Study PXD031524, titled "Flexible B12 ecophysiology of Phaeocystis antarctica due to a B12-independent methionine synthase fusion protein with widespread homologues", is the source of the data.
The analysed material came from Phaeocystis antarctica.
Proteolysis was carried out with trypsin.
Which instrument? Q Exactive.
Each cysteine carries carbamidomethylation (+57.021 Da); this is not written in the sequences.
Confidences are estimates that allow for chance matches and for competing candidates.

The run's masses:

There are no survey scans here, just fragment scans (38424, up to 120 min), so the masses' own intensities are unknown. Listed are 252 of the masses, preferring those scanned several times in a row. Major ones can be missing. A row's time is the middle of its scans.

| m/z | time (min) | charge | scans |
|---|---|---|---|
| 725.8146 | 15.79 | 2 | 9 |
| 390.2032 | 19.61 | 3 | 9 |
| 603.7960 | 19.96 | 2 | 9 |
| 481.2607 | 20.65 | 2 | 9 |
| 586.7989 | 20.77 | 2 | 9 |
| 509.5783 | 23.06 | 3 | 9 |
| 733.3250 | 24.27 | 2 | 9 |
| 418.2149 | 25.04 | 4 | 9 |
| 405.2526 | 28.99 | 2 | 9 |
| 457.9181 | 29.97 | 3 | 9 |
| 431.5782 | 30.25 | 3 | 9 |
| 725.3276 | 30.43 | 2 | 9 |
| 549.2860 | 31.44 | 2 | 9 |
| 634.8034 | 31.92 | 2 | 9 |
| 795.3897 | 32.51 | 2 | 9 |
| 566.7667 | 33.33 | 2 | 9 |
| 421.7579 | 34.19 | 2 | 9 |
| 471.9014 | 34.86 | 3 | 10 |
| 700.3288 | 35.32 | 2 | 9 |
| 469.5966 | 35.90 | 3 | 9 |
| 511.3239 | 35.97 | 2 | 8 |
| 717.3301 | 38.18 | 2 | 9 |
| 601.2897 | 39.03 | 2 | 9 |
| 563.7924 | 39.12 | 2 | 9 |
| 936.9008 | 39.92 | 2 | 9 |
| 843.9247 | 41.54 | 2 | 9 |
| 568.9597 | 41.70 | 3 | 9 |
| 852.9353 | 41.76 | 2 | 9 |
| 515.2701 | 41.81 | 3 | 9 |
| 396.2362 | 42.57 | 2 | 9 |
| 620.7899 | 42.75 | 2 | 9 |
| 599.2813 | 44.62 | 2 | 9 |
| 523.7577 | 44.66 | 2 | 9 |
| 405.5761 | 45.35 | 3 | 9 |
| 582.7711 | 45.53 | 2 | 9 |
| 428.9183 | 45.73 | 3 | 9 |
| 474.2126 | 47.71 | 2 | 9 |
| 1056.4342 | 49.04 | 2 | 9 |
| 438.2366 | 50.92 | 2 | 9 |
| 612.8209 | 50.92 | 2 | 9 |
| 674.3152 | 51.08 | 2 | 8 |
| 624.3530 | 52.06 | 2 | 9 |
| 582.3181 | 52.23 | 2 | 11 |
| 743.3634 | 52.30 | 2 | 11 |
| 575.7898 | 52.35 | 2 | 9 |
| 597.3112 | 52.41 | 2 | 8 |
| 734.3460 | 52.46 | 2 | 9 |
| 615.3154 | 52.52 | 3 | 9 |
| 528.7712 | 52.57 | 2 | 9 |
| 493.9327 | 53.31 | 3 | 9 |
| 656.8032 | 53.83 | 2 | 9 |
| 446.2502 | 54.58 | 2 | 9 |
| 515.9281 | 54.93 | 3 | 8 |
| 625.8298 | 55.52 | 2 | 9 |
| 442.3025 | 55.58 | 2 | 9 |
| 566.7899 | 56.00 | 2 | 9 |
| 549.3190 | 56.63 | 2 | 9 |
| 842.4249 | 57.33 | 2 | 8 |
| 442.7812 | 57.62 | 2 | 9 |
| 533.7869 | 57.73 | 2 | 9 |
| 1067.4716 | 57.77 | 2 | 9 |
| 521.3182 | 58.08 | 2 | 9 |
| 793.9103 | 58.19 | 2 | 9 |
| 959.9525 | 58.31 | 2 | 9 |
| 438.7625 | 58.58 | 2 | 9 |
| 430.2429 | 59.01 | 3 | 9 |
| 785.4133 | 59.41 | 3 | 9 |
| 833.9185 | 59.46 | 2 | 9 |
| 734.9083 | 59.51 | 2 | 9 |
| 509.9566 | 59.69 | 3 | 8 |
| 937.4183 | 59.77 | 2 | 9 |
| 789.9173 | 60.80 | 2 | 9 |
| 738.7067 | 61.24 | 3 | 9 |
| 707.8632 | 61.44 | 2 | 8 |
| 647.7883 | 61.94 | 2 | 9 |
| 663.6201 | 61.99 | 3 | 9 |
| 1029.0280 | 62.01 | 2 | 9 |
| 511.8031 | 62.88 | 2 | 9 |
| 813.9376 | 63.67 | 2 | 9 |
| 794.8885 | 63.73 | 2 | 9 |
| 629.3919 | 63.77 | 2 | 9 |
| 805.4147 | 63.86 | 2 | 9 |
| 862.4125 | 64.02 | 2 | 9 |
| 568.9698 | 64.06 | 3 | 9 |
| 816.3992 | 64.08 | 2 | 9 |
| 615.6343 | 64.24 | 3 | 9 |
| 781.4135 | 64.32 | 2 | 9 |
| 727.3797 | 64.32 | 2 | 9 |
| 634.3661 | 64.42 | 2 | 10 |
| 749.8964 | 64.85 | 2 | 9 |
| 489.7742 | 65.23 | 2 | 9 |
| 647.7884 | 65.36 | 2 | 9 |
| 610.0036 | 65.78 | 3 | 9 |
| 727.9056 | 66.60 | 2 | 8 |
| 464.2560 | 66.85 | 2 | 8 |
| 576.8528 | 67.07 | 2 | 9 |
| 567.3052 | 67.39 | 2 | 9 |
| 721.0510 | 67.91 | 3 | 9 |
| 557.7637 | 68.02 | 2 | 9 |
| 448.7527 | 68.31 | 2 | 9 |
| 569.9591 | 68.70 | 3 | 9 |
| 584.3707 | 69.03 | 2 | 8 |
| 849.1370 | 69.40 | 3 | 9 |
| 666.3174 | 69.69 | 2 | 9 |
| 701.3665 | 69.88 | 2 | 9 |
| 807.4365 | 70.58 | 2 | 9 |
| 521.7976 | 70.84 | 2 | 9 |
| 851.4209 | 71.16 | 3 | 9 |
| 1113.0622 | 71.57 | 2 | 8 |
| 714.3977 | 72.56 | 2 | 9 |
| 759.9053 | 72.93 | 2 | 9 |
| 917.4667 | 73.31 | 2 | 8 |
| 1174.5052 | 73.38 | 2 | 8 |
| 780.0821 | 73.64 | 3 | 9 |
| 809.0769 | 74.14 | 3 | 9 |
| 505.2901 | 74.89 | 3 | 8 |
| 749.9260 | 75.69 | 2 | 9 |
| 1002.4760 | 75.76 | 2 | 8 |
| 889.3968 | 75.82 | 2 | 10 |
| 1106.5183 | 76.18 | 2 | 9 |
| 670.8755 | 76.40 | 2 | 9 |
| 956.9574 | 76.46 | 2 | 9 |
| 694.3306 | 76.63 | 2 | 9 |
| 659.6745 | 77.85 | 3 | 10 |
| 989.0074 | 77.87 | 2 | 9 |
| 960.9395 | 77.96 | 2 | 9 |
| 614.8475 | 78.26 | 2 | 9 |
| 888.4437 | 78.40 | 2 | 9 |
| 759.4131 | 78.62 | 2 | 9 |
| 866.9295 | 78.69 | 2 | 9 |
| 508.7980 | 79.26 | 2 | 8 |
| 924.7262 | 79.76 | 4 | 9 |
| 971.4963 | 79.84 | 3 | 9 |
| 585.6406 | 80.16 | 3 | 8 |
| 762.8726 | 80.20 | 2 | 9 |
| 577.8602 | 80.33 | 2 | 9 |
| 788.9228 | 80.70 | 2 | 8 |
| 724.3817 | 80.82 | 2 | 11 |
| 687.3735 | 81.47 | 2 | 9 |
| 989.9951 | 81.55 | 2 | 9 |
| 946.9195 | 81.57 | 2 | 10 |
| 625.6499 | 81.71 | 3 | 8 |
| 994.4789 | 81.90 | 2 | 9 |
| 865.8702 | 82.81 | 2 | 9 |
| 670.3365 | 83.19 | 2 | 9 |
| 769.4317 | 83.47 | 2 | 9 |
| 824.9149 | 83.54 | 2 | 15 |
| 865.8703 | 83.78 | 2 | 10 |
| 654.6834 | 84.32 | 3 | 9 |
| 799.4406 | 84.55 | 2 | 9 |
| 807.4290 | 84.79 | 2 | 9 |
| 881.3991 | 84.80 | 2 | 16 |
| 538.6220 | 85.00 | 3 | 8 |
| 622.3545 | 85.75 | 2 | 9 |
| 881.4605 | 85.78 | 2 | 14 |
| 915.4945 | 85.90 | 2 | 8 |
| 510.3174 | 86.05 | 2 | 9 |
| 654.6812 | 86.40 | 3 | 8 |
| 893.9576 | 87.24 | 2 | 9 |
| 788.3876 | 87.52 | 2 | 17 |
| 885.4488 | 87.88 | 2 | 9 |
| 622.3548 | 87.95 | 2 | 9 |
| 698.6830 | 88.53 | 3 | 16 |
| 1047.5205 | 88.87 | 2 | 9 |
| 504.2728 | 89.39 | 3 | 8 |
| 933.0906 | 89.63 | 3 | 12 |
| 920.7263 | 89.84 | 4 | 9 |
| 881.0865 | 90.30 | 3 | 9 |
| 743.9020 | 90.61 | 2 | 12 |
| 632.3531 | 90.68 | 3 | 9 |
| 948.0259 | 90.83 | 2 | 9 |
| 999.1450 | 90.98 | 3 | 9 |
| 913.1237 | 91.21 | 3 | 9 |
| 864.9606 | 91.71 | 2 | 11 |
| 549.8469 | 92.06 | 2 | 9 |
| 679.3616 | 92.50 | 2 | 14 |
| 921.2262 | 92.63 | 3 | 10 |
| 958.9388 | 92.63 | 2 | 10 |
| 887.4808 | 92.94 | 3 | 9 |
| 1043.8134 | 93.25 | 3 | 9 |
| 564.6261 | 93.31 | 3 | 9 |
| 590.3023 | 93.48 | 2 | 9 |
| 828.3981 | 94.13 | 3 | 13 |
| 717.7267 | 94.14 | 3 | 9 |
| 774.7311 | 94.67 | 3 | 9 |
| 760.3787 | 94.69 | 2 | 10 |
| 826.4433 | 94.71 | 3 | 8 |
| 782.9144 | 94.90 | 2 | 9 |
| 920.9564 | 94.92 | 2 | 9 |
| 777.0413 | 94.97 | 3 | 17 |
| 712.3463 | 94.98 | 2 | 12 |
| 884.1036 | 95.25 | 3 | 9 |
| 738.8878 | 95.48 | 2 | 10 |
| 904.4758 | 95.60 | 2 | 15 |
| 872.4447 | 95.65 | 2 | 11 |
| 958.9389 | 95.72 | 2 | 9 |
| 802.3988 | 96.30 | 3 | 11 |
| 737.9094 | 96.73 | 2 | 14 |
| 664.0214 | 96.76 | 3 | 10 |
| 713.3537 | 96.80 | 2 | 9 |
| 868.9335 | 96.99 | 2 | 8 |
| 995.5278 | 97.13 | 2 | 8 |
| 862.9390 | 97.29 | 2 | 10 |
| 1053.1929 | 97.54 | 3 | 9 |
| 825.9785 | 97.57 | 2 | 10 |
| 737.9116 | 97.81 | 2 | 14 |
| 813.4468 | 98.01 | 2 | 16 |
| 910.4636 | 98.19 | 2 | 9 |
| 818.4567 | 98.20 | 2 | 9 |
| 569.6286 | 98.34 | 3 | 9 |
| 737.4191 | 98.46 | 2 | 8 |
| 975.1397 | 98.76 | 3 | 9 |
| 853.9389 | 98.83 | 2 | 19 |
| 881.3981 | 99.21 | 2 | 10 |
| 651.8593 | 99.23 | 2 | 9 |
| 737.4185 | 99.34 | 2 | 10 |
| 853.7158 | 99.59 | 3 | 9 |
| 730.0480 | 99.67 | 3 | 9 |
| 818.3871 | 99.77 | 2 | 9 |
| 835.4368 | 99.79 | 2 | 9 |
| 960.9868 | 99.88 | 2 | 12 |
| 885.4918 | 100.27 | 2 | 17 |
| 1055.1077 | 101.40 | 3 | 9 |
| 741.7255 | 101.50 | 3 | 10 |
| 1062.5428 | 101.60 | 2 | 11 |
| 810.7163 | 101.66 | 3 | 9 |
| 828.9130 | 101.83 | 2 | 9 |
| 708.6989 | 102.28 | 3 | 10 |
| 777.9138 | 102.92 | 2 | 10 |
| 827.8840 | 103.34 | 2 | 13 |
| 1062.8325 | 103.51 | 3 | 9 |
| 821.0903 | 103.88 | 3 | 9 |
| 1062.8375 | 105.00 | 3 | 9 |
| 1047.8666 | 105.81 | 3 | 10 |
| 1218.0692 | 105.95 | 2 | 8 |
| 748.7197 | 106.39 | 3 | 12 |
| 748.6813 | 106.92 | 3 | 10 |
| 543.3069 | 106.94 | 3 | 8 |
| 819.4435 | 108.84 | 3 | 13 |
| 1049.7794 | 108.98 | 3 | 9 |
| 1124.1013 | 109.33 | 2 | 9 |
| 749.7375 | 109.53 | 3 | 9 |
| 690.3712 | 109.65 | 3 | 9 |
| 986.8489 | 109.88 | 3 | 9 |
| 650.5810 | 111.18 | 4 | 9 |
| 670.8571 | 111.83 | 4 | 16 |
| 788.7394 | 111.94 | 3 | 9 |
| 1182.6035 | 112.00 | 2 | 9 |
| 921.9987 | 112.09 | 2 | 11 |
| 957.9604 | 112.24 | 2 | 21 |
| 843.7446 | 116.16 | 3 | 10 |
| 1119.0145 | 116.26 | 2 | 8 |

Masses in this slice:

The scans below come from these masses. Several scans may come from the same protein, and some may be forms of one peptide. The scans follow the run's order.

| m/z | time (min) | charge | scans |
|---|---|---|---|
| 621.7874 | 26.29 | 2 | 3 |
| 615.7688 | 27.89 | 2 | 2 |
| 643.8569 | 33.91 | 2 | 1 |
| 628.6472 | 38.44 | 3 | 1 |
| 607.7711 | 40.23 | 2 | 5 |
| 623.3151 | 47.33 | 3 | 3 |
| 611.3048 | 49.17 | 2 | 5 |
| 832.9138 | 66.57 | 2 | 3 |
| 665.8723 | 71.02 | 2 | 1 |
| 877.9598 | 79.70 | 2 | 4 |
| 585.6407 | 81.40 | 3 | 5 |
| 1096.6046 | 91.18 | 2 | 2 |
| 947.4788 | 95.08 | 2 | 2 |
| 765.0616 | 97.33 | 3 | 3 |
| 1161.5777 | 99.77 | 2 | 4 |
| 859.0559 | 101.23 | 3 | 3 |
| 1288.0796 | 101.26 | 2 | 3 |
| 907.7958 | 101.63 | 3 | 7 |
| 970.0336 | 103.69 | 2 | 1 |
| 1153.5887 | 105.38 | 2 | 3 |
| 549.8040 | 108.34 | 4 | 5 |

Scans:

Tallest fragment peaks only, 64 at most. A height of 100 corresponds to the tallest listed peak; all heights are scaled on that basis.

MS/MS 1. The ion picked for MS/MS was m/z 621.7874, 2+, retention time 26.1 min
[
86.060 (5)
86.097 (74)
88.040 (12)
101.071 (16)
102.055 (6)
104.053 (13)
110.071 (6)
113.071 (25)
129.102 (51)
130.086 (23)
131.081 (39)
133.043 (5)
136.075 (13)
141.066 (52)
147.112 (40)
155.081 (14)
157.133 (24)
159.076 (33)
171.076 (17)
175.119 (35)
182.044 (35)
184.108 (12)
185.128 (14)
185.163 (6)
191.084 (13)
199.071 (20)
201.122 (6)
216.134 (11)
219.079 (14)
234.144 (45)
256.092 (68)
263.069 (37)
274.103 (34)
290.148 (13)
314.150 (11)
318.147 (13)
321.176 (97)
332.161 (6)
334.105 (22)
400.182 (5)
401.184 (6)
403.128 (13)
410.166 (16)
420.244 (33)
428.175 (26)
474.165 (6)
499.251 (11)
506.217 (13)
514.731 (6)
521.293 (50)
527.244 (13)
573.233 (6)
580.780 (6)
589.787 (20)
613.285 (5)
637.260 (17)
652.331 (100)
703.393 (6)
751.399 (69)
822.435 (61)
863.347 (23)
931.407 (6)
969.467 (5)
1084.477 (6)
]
Sequences that fit:
  GTDM(+15.99)AVMTVSSK: 0.99
Fragment matches: immonium D 88.040, immonium M 104.053, y1-H2O 129.102, y1-NH3 130.086, a2 131.081, b2-H2O 141.066, y1 147.112, b2 159.076, int M(+15.99)A-CO 191.084, int TV 201.122, y2-H2O 216.134, int M(+15.99)A 219.079, y2 234.144, b3-H2O 256.092, int DM(+15.99) 263.069, b3 274.103, int VMT-H2O 314.150, int M(+15.99)AV 318.147, y3 321.176, int VMT 332.161, int DM(+15.99)A 334.105, b4-H2O 403.128, y4 420.244, b5-CH4SO 428.175, b5-H2O 474.165, y5 521.293, b6-CH4SO 527.244, b6-H2O 573.233, parent-CH4SO^2 589.787, y6 652.331, y7 751.399, y8 822.435, y9 969.467

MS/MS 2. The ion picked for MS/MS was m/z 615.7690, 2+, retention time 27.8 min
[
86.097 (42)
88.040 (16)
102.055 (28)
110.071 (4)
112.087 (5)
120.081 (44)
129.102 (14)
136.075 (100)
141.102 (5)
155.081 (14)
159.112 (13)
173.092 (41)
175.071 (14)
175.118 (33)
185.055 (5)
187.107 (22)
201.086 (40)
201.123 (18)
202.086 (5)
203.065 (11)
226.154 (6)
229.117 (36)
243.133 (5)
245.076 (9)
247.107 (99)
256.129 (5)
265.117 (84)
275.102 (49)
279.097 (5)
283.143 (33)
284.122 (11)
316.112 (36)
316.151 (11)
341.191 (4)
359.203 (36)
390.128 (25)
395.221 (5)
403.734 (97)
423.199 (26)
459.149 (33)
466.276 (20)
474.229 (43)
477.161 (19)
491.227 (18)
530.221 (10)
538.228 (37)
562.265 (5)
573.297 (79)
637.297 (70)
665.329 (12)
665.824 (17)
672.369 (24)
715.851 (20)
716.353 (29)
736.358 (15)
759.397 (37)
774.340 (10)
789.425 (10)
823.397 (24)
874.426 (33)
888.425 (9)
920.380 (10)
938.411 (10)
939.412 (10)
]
Sequences that fit:
  EYDSVVDTM(+15.99)R: 0.99
Fragment matches: immonium D 88.040, a1 102.055, immonium R-NH3 112.087, immonium Y 136.075, y1 175.118, a2 265.117, b2-H2O 275.102, int VDT 316.151, y3-CH4SO 359.203, b3-H2O 390.128, y3 423.199, y4-CH4SO 474.229, b4-H2O 477.161, y4 538.228, y5-CH4SO 573.297, y5 637.297, y6-CH4SO 672.369, y6 736.358, y7-CH4SO 759.397, y7 823.397, y8-CH4SO 874.426

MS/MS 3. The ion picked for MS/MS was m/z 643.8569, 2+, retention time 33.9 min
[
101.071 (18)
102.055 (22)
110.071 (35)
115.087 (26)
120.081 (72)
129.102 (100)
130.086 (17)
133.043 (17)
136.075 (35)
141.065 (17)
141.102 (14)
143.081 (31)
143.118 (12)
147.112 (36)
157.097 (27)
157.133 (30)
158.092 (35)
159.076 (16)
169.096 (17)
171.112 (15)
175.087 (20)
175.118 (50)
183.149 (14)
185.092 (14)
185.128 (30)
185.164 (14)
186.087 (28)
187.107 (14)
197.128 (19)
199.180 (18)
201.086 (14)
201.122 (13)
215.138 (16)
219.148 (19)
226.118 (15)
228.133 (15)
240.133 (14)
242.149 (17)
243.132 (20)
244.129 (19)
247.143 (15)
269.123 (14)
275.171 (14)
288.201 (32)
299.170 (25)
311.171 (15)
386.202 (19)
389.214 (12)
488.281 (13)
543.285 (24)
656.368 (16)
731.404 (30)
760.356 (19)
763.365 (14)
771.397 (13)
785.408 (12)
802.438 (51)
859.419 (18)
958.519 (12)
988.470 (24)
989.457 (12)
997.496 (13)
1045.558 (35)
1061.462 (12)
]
Sequences that fit:
  AAVSGVASGVVNGAK: 0.99
Fragment matches: a2 115.087, y1-H2O 129.102, y1-NH3 130.086, b2 143.081, y1 147.112, y2-NH3 201.122, int VSG-H2O 226.118, int GVA 228.133, b3 242.149, int VSG 244.129, y3 275.171, b4-H2O 311.171, b5 386.202, y4 389.214, y5 488.281, y8 731.404, y9-NH3 785.408, y9 802.438, y12 1045.558

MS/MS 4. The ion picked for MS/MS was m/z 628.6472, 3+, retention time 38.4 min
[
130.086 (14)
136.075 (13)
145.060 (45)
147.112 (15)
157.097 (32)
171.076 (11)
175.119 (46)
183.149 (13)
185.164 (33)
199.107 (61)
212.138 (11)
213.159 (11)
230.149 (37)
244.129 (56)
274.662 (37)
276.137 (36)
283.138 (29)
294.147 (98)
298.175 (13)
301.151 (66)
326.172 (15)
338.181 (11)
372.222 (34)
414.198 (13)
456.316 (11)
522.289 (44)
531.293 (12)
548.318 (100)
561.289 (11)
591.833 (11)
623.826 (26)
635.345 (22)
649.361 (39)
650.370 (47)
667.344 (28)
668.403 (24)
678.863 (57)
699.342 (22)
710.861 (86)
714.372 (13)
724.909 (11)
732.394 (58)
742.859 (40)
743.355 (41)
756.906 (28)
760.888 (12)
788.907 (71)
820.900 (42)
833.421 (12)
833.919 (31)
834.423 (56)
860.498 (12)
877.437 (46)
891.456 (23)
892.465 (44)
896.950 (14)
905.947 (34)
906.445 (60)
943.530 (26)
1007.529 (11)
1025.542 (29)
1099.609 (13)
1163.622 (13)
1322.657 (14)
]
Sequences that fit:
  SGVGVSSM(+31.99)GVMKPDLIM(+15.99)K: 0.50
  SGVGVSSMGVM(+31.99)KPDLIM(+15.99)K: 0.35
Positional isomers that this scan does not fully resolve.
Fragment matches, taking the likeliest candidate: y1-NH3 130.086, b2 145.060, y1 147.112, y2-CH4SO 230.149, b3 244.129, y2-H2O 276.137, b4-H2O 283.138, y2 294.147, b4 301.151, int PDL 326.172, y4-CH4SO 456.316, y5 635.345, y12-CH4SO^2 667.344, y12^2 699.342, y13-CH4SO^2 710.861, y6 732.394, y13^2 742.859, y13^2 13C 743.355, y15-CH4SO^2 788.907, y15^2 820.900, y7 860.498

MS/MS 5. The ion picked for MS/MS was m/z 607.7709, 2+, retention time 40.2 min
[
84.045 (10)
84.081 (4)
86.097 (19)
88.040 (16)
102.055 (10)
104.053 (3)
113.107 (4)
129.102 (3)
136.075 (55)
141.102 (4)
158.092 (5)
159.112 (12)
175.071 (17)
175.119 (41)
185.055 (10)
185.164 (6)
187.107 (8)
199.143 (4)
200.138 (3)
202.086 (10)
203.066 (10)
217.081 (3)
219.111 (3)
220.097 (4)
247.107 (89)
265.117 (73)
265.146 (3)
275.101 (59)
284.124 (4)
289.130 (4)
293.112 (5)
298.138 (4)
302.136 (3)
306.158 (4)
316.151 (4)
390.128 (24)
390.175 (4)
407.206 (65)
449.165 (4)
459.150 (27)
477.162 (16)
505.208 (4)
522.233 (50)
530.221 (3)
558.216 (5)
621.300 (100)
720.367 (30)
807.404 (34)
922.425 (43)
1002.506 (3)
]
Relative to scan 2, the neutral mass is about 16.00 Da lighter. Shared peaks include scan 2's y1. Moved by the same mass: scan 2's y3 to 407.206, y4 to 522.233, y5 to 621.300, y6 to 720.367, y7 to 807.404.
Sequences that fit:
  EYDSVVDTMR: 0.99
Fragment matches: immonium E-H2O 84.045, immonium D 88.040, a1 102.055, immonium M 104.053, immonium Y 136.075, y1-NH3 158.092, int SV-CO 159.112, int DS-CO 175.071, y1 175.119, int DS-H2O 185.055, int SV 187.107, int VV 199.143, int DS 203.066, int DT 217.081, a2 265.117, b2-H2O 275.101, int DSV-H2O 284.124, y2-NH3 289.130, b2 293.112, int VDT-H2O 298.138, int DSV 302.136, y2 306.158, int VDT 316.151, b3-H2O 390.128, y3-NH3 390.175, y3 407.206, b4-H2O 477.162, y4-NH3 505.208, y4 522.233, y5 621.300, y6 720.367, y7 807.404, y8 922.425

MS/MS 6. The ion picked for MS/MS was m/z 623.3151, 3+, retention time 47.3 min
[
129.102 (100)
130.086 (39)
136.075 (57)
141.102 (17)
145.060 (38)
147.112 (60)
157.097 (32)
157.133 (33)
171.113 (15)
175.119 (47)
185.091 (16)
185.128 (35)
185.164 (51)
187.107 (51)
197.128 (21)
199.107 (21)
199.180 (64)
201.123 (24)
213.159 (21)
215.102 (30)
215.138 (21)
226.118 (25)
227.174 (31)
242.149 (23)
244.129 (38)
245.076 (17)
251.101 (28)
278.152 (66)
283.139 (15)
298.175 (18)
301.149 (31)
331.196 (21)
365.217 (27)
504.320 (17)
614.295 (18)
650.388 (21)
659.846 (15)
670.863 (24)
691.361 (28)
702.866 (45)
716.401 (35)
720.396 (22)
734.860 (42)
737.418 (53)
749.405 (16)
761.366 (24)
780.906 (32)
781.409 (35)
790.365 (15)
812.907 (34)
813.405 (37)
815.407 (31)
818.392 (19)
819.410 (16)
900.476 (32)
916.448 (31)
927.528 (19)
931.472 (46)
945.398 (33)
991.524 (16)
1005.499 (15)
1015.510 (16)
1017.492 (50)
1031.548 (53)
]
Sequences that fit:
  SGVGVSSM(+15.99)GVM(+15.99)KPDLIMK: 0.99
Fragment matches: y1-H2O 129.102, y1-NH3 130.086, b2 145.060, y1 147.112, b3-H2O 226.118, b3 244.129, y2 278.152, b4-H2O 283.139, b4 301.149, y4 504.320, y13-CH4SO^2 702.866, y6 716.401, y13^2 734.860, y15-CH4SO^2 780.906, y15-CH4SO^2 13C 781.409, y15^2 812.907, b10-CH4SO 813.405, y8-CH4SO 927.528, y8 991.524

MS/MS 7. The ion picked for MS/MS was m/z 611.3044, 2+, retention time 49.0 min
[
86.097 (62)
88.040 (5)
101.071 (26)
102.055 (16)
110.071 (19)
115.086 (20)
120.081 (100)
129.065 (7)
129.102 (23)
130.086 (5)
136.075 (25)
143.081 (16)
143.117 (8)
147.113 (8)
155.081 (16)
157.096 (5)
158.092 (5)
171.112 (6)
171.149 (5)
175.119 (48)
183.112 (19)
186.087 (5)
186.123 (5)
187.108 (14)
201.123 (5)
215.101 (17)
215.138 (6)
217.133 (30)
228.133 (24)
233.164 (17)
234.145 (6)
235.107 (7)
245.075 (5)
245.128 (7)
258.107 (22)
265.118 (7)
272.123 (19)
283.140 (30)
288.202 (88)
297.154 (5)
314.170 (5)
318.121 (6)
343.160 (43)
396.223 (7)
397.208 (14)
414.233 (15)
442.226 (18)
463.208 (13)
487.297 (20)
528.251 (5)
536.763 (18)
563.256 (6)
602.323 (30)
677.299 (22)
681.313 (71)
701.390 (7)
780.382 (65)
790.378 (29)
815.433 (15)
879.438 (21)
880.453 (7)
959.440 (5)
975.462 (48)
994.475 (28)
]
Sequences that fit:
  AGVDVVAFQCR: 0.99
Fragment matches: immonium D 88.040, a2 101.071, immonium F 120.081, b2 129.065, y1-NH3 158.092, y1 175.119, b3 228.133, int GVD 272.123, int VDV 314.170, y2-NH3 318.121, b4 343.160, a5 414.233, b5 442.226, y3 463.208, y5 681.313, y6 780.382, y8 994.475

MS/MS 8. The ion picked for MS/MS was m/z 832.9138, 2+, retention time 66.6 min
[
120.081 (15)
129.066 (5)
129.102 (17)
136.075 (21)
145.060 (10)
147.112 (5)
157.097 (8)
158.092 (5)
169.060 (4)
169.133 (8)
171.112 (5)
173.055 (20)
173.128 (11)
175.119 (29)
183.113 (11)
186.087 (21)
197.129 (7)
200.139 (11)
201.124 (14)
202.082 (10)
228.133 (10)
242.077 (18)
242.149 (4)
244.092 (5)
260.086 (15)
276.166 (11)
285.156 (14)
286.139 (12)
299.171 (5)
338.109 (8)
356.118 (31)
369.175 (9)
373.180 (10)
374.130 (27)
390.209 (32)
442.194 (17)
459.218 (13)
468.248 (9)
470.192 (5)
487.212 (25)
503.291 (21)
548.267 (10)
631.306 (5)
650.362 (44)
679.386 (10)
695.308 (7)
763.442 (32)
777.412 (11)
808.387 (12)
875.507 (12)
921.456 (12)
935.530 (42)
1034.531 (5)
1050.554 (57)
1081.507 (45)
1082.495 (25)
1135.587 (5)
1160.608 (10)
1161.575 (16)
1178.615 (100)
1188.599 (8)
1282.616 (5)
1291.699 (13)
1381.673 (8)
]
Sequences that fit:
  DGSNIQDTALFINTR: 0.99
Fragment matches: immonium F 120.081, a2 145.060, y1-NH3 158.092, b2 173.055, y1 175.119, int NI-CO 200.139, int SN 202.082, int NI 228.133, b3-H2O 242.077, int IQ 242.149, int QD 244.092, b3 260.086, y2 276.166, b4-H2O 356.118, y3-NH3 373.180, b4 374.130, y3 390.209, a5 459.218, b5-NH3 470.192, b5 487.212, y4 503.291, y5 650.362, y6 763.442, y8 935.530, y9 1050.554, y10-H2O 1160.608, y10 1178.615, y11 1291.699

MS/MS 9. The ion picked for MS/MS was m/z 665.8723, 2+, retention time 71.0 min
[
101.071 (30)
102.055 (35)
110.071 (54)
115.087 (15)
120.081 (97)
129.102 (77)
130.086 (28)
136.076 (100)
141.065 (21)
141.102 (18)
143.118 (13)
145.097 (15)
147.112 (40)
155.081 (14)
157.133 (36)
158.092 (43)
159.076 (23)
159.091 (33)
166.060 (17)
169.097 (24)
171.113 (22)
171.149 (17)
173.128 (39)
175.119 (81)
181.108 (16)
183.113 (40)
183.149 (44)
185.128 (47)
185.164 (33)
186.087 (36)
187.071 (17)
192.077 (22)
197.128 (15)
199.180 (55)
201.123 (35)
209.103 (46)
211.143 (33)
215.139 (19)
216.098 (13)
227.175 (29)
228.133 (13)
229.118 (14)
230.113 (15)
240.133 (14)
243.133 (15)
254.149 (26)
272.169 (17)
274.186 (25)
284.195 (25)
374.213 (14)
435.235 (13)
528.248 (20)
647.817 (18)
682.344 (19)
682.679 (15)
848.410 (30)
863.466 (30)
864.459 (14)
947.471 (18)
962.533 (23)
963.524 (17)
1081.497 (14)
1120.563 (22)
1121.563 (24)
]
Sequences that fit:
  GTPLVSEVLYPR: 0.99
Fragment matches: immonium E 102.055, immonium Y 136.076, b2-H2O 141.065, y1-NH3 158.092, b2 159.076, y1 175.119, a3 228.133, y2 272.169, y3 435.235, y7 863.466, y8 962.533

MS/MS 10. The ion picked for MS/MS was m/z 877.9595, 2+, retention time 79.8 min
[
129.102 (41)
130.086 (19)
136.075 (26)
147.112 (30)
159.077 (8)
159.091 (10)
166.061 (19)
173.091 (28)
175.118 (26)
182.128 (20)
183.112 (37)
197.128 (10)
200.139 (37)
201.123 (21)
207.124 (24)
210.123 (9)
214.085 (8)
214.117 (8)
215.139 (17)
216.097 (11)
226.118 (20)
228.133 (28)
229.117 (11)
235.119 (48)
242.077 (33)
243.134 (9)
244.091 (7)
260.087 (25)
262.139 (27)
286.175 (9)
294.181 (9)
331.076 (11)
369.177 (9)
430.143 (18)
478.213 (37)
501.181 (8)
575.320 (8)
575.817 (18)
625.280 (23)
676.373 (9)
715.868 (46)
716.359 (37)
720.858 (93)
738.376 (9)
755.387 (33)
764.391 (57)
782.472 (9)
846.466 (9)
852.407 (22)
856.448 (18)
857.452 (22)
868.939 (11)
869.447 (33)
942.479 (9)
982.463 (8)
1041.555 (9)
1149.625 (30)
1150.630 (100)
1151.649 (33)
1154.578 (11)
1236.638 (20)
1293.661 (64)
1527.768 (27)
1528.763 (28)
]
Sequences that fit:
  QVPHGGTLINLFSEDK: 0.99
Fragment matches: y1-H2O 129.102, y1-NH3 130.086, y1 147.112, a2 200.139, b2-H2O 210.123, int GGT 216.097, b2 228.133, y2 262.139, y4 478.213, y5 625.280, y13^2 715.868, y14-H2O^2 755.387, y14^2 764.391, y7 852.407, parent-NH3^2 869.447, y11 1236.638, y12 1293.661, y14 1527.768, y14 13C 1528.763

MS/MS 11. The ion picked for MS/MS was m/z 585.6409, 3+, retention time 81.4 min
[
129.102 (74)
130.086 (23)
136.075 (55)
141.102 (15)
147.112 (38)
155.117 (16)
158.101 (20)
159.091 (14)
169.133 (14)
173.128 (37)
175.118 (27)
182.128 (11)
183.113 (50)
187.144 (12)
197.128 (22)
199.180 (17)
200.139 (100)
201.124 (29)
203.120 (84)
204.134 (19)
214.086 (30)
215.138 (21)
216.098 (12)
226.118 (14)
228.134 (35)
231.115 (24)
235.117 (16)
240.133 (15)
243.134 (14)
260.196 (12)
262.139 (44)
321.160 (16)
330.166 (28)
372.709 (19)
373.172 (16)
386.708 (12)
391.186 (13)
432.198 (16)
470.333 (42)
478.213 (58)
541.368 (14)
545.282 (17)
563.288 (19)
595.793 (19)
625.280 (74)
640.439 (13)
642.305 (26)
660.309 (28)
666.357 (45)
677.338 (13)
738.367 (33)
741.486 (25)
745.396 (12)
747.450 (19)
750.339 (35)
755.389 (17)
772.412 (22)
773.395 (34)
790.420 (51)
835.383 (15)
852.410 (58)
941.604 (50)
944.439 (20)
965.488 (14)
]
Same neutral mass as scan 10, at another charge, but 2 min later. The peaks in common include scan 10's b2, y1, y2, y4, y5 and y7.
Sequences that fit:
  QVPHGGTLINLFSEDK: 0.99
Fragment matches: y1-H2O 129.102, y1-NH3 130.086, y1 147.112, int VP-CO 169.133, int TL-CO 187.144, int VP 197.128, a2 200.139, int TL 215.138, int GGT 216.098, b2 228.134, int PH 235.117, y2 262.139, b7-H2O^2 330.166, y3-H2O 373.172, b8-H2O^2 386.708, y3 391.186, y4 478.213, int PHGGTL 563.288, y5 625.280, b7-NH3 660.309, b7 677.338, y6 738.367, y14-H2O^2 755.389, b8-H2O 772.412, b8-NH3 773.395, b8 790.420, y7-NH3 835.383, y7 852.410, y8 965.488

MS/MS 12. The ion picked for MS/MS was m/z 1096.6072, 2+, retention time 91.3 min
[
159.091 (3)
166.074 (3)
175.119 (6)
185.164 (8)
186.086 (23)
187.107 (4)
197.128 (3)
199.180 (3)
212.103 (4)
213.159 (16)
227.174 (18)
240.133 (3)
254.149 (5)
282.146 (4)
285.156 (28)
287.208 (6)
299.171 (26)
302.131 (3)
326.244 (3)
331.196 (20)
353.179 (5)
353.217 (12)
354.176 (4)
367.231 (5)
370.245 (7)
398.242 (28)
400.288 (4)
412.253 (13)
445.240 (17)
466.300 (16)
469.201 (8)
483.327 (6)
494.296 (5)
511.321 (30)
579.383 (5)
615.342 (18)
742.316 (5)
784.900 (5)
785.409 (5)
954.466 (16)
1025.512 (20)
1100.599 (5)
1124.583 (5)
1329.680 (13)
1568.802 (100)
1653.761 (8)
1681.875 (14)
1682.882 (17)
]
Sequences that fit:
  LVGQILPAANDLCIVAVNPSK: 0.90
Fragment matches: a2 185.164, int GQ 186.086, int IL-CO 199.180, int NP 212.103, b2 213.159, int IL 227.174, int PAA 240.133, int VGQ 285.156, int GQI 299.171, y3 331.196, int LPAA 353.217, int PAAN 354.176, a4 370.245, b4 398.242, int GQIL 412.253, y4 445.240, int PAAND 469.201, a5 483.327, b5-NH3 494.296, b5 511.321, y6 615.342, y15^2 784.900, y10 1100.599, y12 1329.680, y15 1568.802, y16 1681.875, y16 13C 1682.882

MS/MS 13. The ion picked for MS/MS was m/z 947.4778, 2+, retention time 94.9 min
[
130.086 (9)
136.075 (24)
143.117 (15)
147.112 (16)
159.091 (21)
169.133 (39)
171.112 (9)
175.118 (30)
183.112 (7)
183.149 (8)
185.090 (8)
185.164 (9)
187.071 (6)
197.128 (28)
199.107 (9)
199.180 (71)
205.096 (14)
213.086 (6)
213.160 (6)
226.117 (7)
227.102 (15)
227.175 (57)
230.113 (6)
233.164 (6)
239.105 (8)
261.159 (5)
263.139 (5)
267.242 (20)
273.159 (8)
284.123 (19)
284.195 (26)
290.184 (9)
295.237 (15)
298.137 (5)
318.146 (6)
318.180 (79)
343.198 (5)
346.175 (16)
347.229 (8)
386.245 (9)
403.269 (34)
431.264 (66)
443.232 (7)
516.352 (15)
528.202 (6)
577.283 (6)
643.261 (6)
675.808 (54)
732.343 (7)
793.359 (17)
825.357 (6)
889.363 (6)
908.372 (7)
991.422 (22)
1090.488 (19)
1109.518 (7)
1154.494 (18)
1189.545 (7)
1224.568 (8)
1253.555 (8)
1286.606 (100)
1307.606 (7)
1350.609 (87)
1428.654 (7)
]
Sequences that fit:
  LIFGLPVVM(+15.99)DTDDDSIK: 0.98
Fragment matches: y1-NH3 130.086, y1 147.112, a2 199.180, b2 227.175, int IFG 318.180, y3 347.229, a4 403.269, b4 431.264, int PVVM(+15.99) 443.232, y5 577.283, y12^2 675.808, y13^2 732.343, y7 793.359, y9-CH4SO 991.422, y10-CH4SO 1090.488, y10 1154.494, y11 1253.555, y12-CH4SO 1286.606, y12 1350.609

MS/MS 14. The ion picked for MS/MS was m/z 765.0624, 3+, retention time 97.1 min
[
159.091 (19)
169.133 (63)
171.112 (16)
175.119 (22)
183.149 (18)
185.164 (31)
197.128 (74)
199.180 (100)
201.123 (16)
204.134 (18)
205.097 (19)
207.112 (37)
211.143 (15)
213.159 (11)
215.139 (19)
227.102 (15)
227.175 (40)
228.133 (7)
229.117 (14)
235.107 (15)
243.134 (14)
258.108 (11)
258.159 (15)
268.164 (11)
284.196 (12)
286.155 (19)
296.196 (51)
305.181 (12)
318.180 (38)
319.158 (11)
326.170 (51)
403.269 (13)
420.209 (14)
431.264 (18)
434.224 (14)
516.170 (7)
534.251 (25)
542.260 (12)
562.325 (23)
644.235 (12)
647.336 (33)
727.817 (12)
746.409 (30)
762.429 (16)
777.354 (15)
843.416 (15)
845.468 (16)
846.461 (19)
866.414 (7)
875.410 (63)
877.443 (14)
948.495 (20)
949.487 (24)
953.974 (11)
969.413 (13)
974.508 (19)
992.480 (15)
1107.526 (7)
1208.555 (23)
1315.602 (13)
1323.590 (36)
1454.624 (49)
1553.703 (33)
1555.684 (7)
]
Compared with scan 13, the neutral mass is about 399.22 Da heavier. Recurring here: that scan's b2 and b4. Shifted by that mass, divided by the ion's charge: that scan's y10 to 1553.703 (y14 here), y12^2 to 875.410 (y16^2 here).
Sequences that fit:
  LIFGLPVVMDTDDDSIKEGTK: 0.98
Fragment matches: a2 199.180, b2 227.175, int GLP 268.164, int PVV 296.196, y3 305.181, int IFG 318.180, a4 403.269, b4 431.264, y4 434.224, int PVVMD 542.260, y5 562.325, y13^2 727.817, y7 762.429, y14^2 777.354, y16-H2O^2 866.414, y16^2 875.410, y9 992.480, y10 1107.526, y11 1208.555, y12 1323.590, y13 1454.624, y14 1553.703

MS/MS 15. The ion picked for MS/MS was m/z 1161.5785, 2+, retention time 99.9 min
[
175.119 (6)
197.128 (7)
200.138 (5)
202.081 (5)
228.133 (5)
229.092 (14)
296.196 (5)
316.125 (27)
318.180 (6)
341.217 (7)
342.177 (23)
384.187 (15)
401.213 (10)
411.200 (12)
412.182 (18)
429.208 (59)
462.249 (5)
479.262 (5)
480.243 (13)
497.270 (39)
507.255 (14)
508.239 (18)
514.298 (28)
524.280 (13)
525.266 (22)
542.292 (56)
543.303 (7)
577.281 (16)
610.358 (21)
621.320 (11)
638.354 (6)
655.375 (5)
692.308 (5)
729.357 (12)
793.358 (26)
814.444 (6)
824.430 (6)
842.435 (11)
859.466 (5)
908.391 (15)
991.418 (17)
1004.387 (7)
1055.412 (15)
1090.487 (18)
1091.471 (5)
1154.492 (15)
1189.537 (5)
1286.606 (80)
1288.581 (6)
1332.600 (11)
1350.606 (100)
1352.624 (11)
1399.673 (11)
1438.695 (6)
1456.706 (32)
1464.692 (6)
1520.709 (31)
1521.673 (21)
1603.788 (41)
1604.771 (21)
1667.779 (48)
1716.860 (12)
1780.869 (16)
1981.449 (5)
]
Compared with scan 13, this peptide measures about 428.20 Da heavier. Recurring here: that scan's y5, y7, y10 and y12. Shifted by that mass: that scan's b2 to 655.375 (b6 here), b4 to 859.466 (b8 here).
Sequences that fit:
  LSNNLIFGLPVVM(+15.99)DTDDDSIK: 0.99
Fragment matches: int PV 197.128, int NL-CO 200.138, int SN 202.081, int NL 228.133, int NN 229.092, int PVV 296.196, int SNN 316.125, int IFG 318.180, int NLI 341.217, int NNL 342.177, a4 401.213, b4-H2O 411.200, b4-NH3 412.182, b4 429.208, a5 514.298, b5-H2O 524.280, b5-NH3 525.266, b5 542.292, y5 577.281, b6-NH3 638.354, b6 655.375, y6 692.308, y7 793.358, b8-NH3 842.435, b8 859.466, y9-CH4SO 991.418, y9 1055.412, y10-CH4SO 1090.487, y10 1154.492, y12-CH4SO 1286.606, y12-H2O 1332.600, y12 1350.606, y14-CH4SO 1456.706, y14 1520.709, y15-CH4SO 1603.788, y15 1667.779, y16-CH4SO 1716.860, y16 1780.869

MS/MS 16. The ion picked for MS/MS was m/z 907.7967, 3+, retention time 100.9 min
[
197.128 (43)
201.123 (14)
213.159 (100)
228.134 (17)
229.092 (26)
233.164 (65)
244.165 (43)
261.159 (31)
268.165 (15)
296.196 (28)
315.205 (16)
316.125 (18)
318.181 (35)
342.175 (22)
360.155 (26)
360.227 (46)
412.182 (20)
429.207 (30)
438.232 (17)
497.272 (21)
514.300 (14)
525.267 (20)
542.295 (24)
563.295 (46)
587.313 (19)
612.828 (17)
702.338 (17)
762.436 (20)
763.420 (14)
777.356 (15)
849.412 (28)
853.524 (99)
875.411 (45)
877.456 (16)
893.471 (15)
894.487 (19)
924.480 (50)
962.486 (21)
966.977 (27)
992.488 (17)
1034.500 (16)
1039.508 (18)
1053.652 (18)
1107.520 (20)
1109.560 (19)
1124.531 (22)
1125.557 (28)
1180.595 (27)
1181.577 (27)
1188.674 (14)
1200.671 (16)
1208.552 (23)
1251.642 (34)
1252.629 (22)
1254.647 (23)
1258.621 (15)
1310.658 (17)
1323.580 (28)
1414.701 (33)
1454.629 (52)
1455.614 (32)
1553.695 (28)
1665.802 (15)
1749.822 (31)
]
Relative to scan 14, this peptide measures about 428.20 Da heavier. Shared peaks include scan 14's y9, y10, y11, y12, y13, y14, y14^2 and y16^2.
Sequences that fit:
  LSNNLIFGLPVVMDTDDDSIKEGTK: 0.99
Fragment matches: b2 201.123, int GLP 268.165, int PVV 296.196, int SNN 316.125, int IFG 318.181, int NNL 342.175, b4-NH3 412.182, b4 429.207, a5 514.300, b5-NH3 525.267, b5 542.295, y7 762.436, y14^2 777.356, y16^2 875.411, y8 877.456, y9 992.488, y10 1107.520, y11 1208.552, y23-NH3^2 1252.629, y12 1323.580, y13 1454.629, y14 1553.695, y16 1749.822

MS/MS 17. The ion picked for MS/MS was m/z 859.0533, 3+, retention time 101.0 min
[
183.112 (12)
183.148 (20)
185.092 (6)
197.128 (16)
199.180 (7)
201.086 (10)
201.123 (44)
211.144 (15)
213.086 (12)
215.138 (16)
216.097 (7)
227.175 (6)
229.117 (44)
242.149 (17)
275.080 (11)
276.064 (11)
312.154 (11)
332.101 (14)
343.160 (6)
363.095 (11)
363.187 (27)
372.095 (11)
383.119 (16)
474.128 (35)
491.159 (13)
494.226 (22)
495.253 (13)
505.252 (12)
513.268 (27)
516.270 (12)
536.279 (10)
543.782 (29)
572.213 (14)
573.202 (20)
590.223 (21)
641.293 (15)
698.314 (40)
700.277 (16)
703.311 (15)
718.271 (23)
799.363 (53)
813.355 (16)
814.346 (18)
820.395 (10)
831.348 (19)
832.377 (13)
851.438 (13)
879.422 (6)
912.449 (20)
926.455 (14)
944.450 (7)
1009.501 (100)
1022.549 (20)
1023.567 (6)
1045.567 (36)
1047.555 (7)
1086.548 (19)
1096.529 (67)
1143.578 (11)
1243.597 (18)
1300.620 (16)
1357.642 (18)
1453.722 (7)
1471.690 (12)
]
Sequences that fit:
  QSCDVQLLCNGGFSPLTGFMSEK: 0.90
Fragment matches: int PL-CO 183.148, int SP 185.092, int LT-H2O 197.128, int LL-CO 199.180, int PL 211.144, int LT 215.138, b2 216.097, int LL 227.175, int QL 242.149, int CN 275.080, int CD 276.064, int CNG 332.101, int DVQ 343.160, int SCD 363.095, y3 363.187, b4-NH3 474.128, b4 491.159, y4 494.226, y9^2 505.252, b5-H2O 572.213, b5-NH3 573.202, b5 590.223, y5 641.293, y6 698.314, b6-H2O 700.277, y7 799.363, b7-H2O 813.355, b7-NH3 814.346, y8 912.449, b8 944.450, y9 1009.501, y10 1096.529, y11 1243.597, y12 1300.620, y13 1357.642, y14 1471.690

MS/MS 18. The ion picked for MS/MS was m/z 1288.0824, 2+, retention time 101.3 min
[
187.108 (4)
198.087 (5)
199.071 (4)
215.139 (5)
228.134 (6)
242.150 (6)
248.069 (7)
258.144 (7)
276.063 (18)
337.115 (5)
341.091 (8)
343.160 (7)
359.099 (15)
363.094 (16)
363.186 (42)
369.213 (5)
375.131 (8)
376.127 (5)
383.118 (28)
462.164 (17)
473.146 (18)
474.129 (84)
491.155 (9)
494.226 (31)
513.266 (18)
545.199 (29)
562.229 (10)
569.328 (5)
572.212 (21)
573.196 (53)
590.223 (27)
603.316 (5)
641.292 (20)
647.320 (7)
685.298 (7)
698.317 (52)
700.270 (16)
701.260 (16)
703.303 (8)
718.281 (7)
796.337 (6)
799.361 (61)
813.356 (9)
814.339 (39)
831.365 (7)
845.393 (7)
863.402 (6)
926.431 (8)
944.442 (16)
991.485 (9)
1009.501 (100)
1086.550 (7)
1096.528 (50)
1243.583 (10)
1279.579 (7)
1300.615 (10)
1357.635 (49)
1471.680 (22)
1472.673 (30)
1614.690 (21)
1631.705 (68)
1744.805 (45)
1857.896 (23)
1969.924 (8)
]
Same neutral mass as scan 17, in a different charge state and at about the same time. The peaks in common include that scan's y6, y7, y9, y10, y11, y12, y13 and y14.
Sequences that fit:
  QSCDVQLLCNGGFSPLTGFMSEK: 0.99
Fragment matches: b2-H2O 198.087, b2-NH3 199.071, int LT 215.139, int VQ 228.134, int QL 242.150, int SC 248.069, y2-H2O 258.144, int CD 276.063, int DVQ 343.160, b3-NH3 359.099, int SCD 363.094, y3 363.186, int PLTG 369.213, int CDV 375.131, b3 376.127, int SCDV 462.164, b4-H2O 473.146, b4-NH3 474.129, b4 491.155, y4 494.226, a5 562.229, b5-H2O 572.212, b5-NH3 573.196, b5 590.223, y5 641.292, int PLTGFM 647.320, y6 698.317, b6-H2O 700.270, b6-NH3 701.260, b6 718.281, y7 799.361, b7-H2O 813.356, b7-NH3 814.339, b7 831.365, b8-H2O 926.431, b8 944.442, y9-H2O 991.485, y9 1009.501, y10 1096.528, y11 1243.583, parent-NH3^2 1279.579, y12 1300.615, y13 1357.635, y14 1471.680, y14 13C 1472.673, y15-NH3 1614.690, y15 1631.705, y16 1744.805, y17 1857.896

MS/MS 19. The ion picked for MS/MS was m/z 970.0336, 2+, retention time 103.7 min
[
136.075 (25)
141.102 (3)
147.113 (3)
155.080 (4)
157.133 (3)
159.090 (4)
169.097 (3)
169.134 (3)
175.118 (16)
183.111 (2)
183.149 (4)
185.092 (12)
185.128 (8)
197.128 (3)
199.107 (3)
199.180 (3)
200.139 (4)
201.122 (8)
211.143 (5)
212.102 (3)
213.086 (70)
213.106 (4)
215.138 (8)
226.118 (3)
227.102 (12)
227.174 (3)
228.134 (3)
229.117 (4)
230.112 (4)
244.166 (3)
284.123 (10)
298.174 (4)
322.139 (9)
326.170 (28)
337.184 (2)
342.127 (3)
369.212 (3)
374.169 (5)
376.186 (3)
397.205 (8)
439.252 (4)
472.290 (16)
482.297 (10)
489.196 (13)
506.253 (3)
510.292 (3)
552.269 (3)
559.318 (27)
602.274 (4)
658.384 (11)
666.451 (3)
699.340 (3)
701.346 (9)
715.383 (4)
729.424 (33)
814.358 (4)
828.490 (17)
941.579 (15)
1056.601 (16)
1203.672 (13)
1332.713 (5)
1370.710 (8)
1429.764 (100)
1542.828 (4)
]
Sequences that fit:
  LAPDLPEFDLVAVSPLSR: 0.99
Fragment matches: int AP-CO 141.102, a2 157.133, int AP 169.097, y1 175.118, int LS-H2O 183.111, int LP-CO 183.149, int SP 185.092, b2 185.128, int PE-CO 199.107, int LS 201.122, int LP 211.143, int PD 213.086, int PE 227.102, int DL 229.117, int APD 284.123, int SPL 298.174, int PDL 326.170, a4 369.212, int PEF 374.169, int FDL 376.186, b4 397.205, y4 472.290, a5 482.297, int PEFD 489.196, b5 510.292, int PDLPE 552.269, y5 559.318, y6 658.384, int PEFDLV 701.346, y13^2 715.383, y7 729.424, y8 828.490, y9 941.579, y10 1056.601, y11 1203.672, y12 1332.713, y13 1429.764, y14 1542.828

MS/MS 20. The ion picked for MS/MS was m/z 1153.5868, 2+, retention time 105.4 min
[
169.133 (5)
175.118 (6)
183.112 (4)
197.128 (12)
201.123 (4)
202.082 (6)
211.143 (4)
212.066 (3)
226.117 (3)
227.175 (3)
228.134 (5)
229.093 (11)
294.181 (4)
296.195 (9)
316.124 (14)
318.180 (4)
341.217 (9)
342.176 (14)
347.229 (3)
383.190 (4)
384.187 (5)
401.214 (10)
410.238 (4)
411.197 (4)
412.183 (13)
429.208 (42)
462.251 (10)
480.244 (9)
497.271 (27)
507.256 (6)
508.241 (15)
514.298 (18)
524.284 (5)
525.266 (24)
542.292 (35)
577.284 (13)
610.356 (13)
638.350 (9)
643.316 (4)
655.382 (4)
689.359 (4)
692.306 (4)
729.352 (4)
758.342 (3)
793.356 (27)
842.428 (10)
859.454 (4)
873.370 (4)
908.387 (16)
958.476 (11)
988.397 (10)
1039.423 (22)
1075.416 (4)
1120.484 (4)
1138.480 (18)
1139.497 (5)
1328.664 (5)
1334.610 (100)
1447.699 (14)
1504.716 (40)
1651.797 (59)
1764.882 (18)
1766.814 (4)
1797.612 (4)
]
Against scan 15, this peptide measures about 15.98 Da lighter. Shared peaks include scan 15's b4, b5, b6, b8, y5, y6 and y7. Shifted by that mass: scan 15's y9 to 1039.423, y12 to 1334.610, y14 to 1504.716, y15 to 1651.797, y16 to 1764.882.
Sequences that fit:
  LSNNLIFGLPVVMDTDDDSIK: 0.99
Fragment matches: int PV-CO 169.133, b2-H2O 183.112, int PV 197.128, b2 201.123, int SN 202.082, int LP 211.143, int LI 227.175, int NL 228.134, int NN 229.093, int PVV 296.195, int SNN 316.124, int IFG 318.180, int NLI 341.217, int NNL 342.176, y3 347.229, a4 401.214, b4-H2O 411.197, b4-NH3 412.183, b4 429.208, y4 462.251, a5 514.298, b5-H2O 524.284, b5-NH3 525.266, b5 542.292, y5 577.284, b6-NH3 638.350, b6 655.382, y6 692.306, y7 793.356, b8-NH3 842.428, b8 859.454, y8 908.387, y9 1039.423, y10-H2O 1120.484, y10 1138.480, y12 1334.610, y13 1447.699, y14 1504.716, y15 1651.797, y16 1764.882

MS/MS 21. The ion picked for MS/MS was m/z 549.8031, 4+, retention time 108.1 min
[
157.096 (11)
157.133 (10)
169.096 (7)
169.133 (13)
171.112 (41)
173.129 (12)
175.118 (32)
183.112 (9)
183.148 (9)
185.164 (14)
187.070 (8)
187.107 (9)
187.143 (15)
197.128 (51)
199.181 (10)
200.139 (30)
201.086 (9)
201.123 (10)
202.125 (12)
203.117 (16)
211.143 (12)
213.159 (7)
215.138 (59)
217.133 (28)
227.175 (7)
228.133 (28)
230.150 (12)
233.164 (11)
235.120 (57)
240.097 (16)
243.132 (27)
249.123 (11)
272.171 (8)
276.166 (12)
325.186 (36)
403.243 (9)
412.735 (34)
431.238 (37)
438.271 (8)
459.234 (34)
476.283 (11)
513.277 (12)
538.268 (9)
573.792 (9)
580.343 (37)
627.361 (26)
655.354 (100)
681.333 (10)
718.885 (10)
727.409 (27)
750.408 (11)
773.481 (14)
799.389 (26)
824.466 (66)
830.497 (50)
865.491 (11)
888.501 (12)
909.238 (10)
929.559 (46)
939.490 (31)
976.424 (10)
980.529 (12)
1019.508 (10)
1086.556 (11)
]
Sequences that fit: not identified

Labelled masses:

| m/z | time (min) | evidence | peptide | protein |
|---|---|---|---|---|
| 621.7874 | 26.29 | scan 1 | GTDM(+15.99)AVMTVSSK | Sulfate adenylyltransferase (A0A7S0HQS1) |
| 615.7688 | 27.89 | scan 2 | EYDSVVDTM(+15.99)R | Sulfate adenylyltransferase (A0A7S0HQS1) |
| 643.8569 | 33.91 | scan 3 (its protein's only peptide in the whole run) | AAVSGVASGVVNGAK | Thioredoxin domain-containing protein (A0A7S0EAR3) (rests on one peptide) |
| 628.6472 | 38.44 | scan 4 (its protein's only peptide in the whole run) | SGVGVSSM(+31.99)GVMKPDLIM(+15.99)K (site uncertain) | V-type proton ATPase proteolipid subunit (A0A7S0EZ97) (rests on one peptide) |
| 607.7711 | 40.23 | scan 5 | EYDSVVDTMR | Sulfate adenylyltransferase (A0A7S0HQS1) |
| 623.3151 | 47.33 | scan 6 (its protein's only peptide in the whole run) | SGVGVSSM(+15.99)GVM(+15.99)KPDLIMK | V-type proton ATPase proteolipid subunit (A0A7S0EZ97) (rests on one peptide) |
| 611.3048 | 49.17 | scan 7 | AGVDVVAFQCR | Sulfate adenylyltransferase (A0A7S0HQS1) |
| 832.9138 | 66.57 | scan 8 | DGSNIQDTALFINTR | Ketosynthase family 3 (KS3) domain-containing protein (A0A7S0E519) |
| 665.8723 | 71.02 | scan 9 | GTPLVSEVLYPR | Ketosynthase family 3 (KS3) domain-containing protein (A0A7S0E519) |
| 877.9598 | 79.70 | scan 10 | QVPHGGTLINLFSEDK | Sulfate adenylyltransferase (A0A7S0HQS1) |
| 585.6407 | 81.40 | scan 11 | QVPHGGTLINLFSEDK | Sulfate adenylyltransferase (A0A7S0HQS1) |
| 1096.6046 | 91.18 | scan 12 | LVGQILPAANDLCIVAVNPSK | Ketosynthase family 3 (KS3) domain-containing protein (A0A7S0E519) |
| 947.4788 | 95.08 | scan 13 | LIFGLPVVM(+15.99)DTDDDSIK | Sulfate adenylyltransferase (A0A7S0HQS1) |
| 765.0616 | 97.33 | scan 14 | LIFGLPVVMDTDDDSIKEGTK | Sulfate adenylyltransferase (A0A7S0HQS1) |
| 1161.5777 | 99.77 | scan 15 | LSNNLIFGLPVVM(+15.99)DTDDDSIK | Sulfate adenylyltransferase (A0A7S0HQS1) |
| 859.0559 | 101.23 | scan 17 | QSCDVQLLCNGGFSPLTGFMSEK | Sulfate adenylyltransferase (A0A7S0HQS1) |
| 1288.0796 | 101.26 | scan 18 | QSCDVQLLCNGGFSPLTGFMSEK | Sulfate adenylyltransferase (A0A7S0HQS1) |
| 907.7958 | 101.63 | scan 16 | LSNNLIFGLPVVMDTDDDSIKEGTK | Sulfate adenylyltransferase (A0A7S0HQS1) |
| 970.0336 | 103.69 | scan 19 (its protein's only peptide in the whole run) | LAPDLPEFDLVAVSPLSR | Uncharacterized protein (A0A7S0E9S5) (rests on one peptide) |
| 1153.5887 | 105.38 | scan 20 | LSNNLIFGLPVVMDTDDDSIK | Sulfate adenylyltransferase (A0A7S0HQS1) |
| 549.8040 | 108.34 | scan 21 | not assigned | - |

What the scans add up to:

- Scans 1, 2, 5, 7, 10, 11, 13, 14, 15, 16, 17, 18 and 20: 9 peptides of Sulfate adenylyltransferase (PANT1444_LOCUS11596, A0A7S0HQS1). These scans cover residues 37-52, 69-126, 133-144 and 207-217 of its 230 residues.
- Scans 8, 9 and 12: 3 peptides of Ketosynthase family 3 (KS3) domain-containing protein (PANT1444_LOCUS3991, A0A7S0E519). These scans cover residues 490-504, 720-731 and 972-992 of its 1156 residues.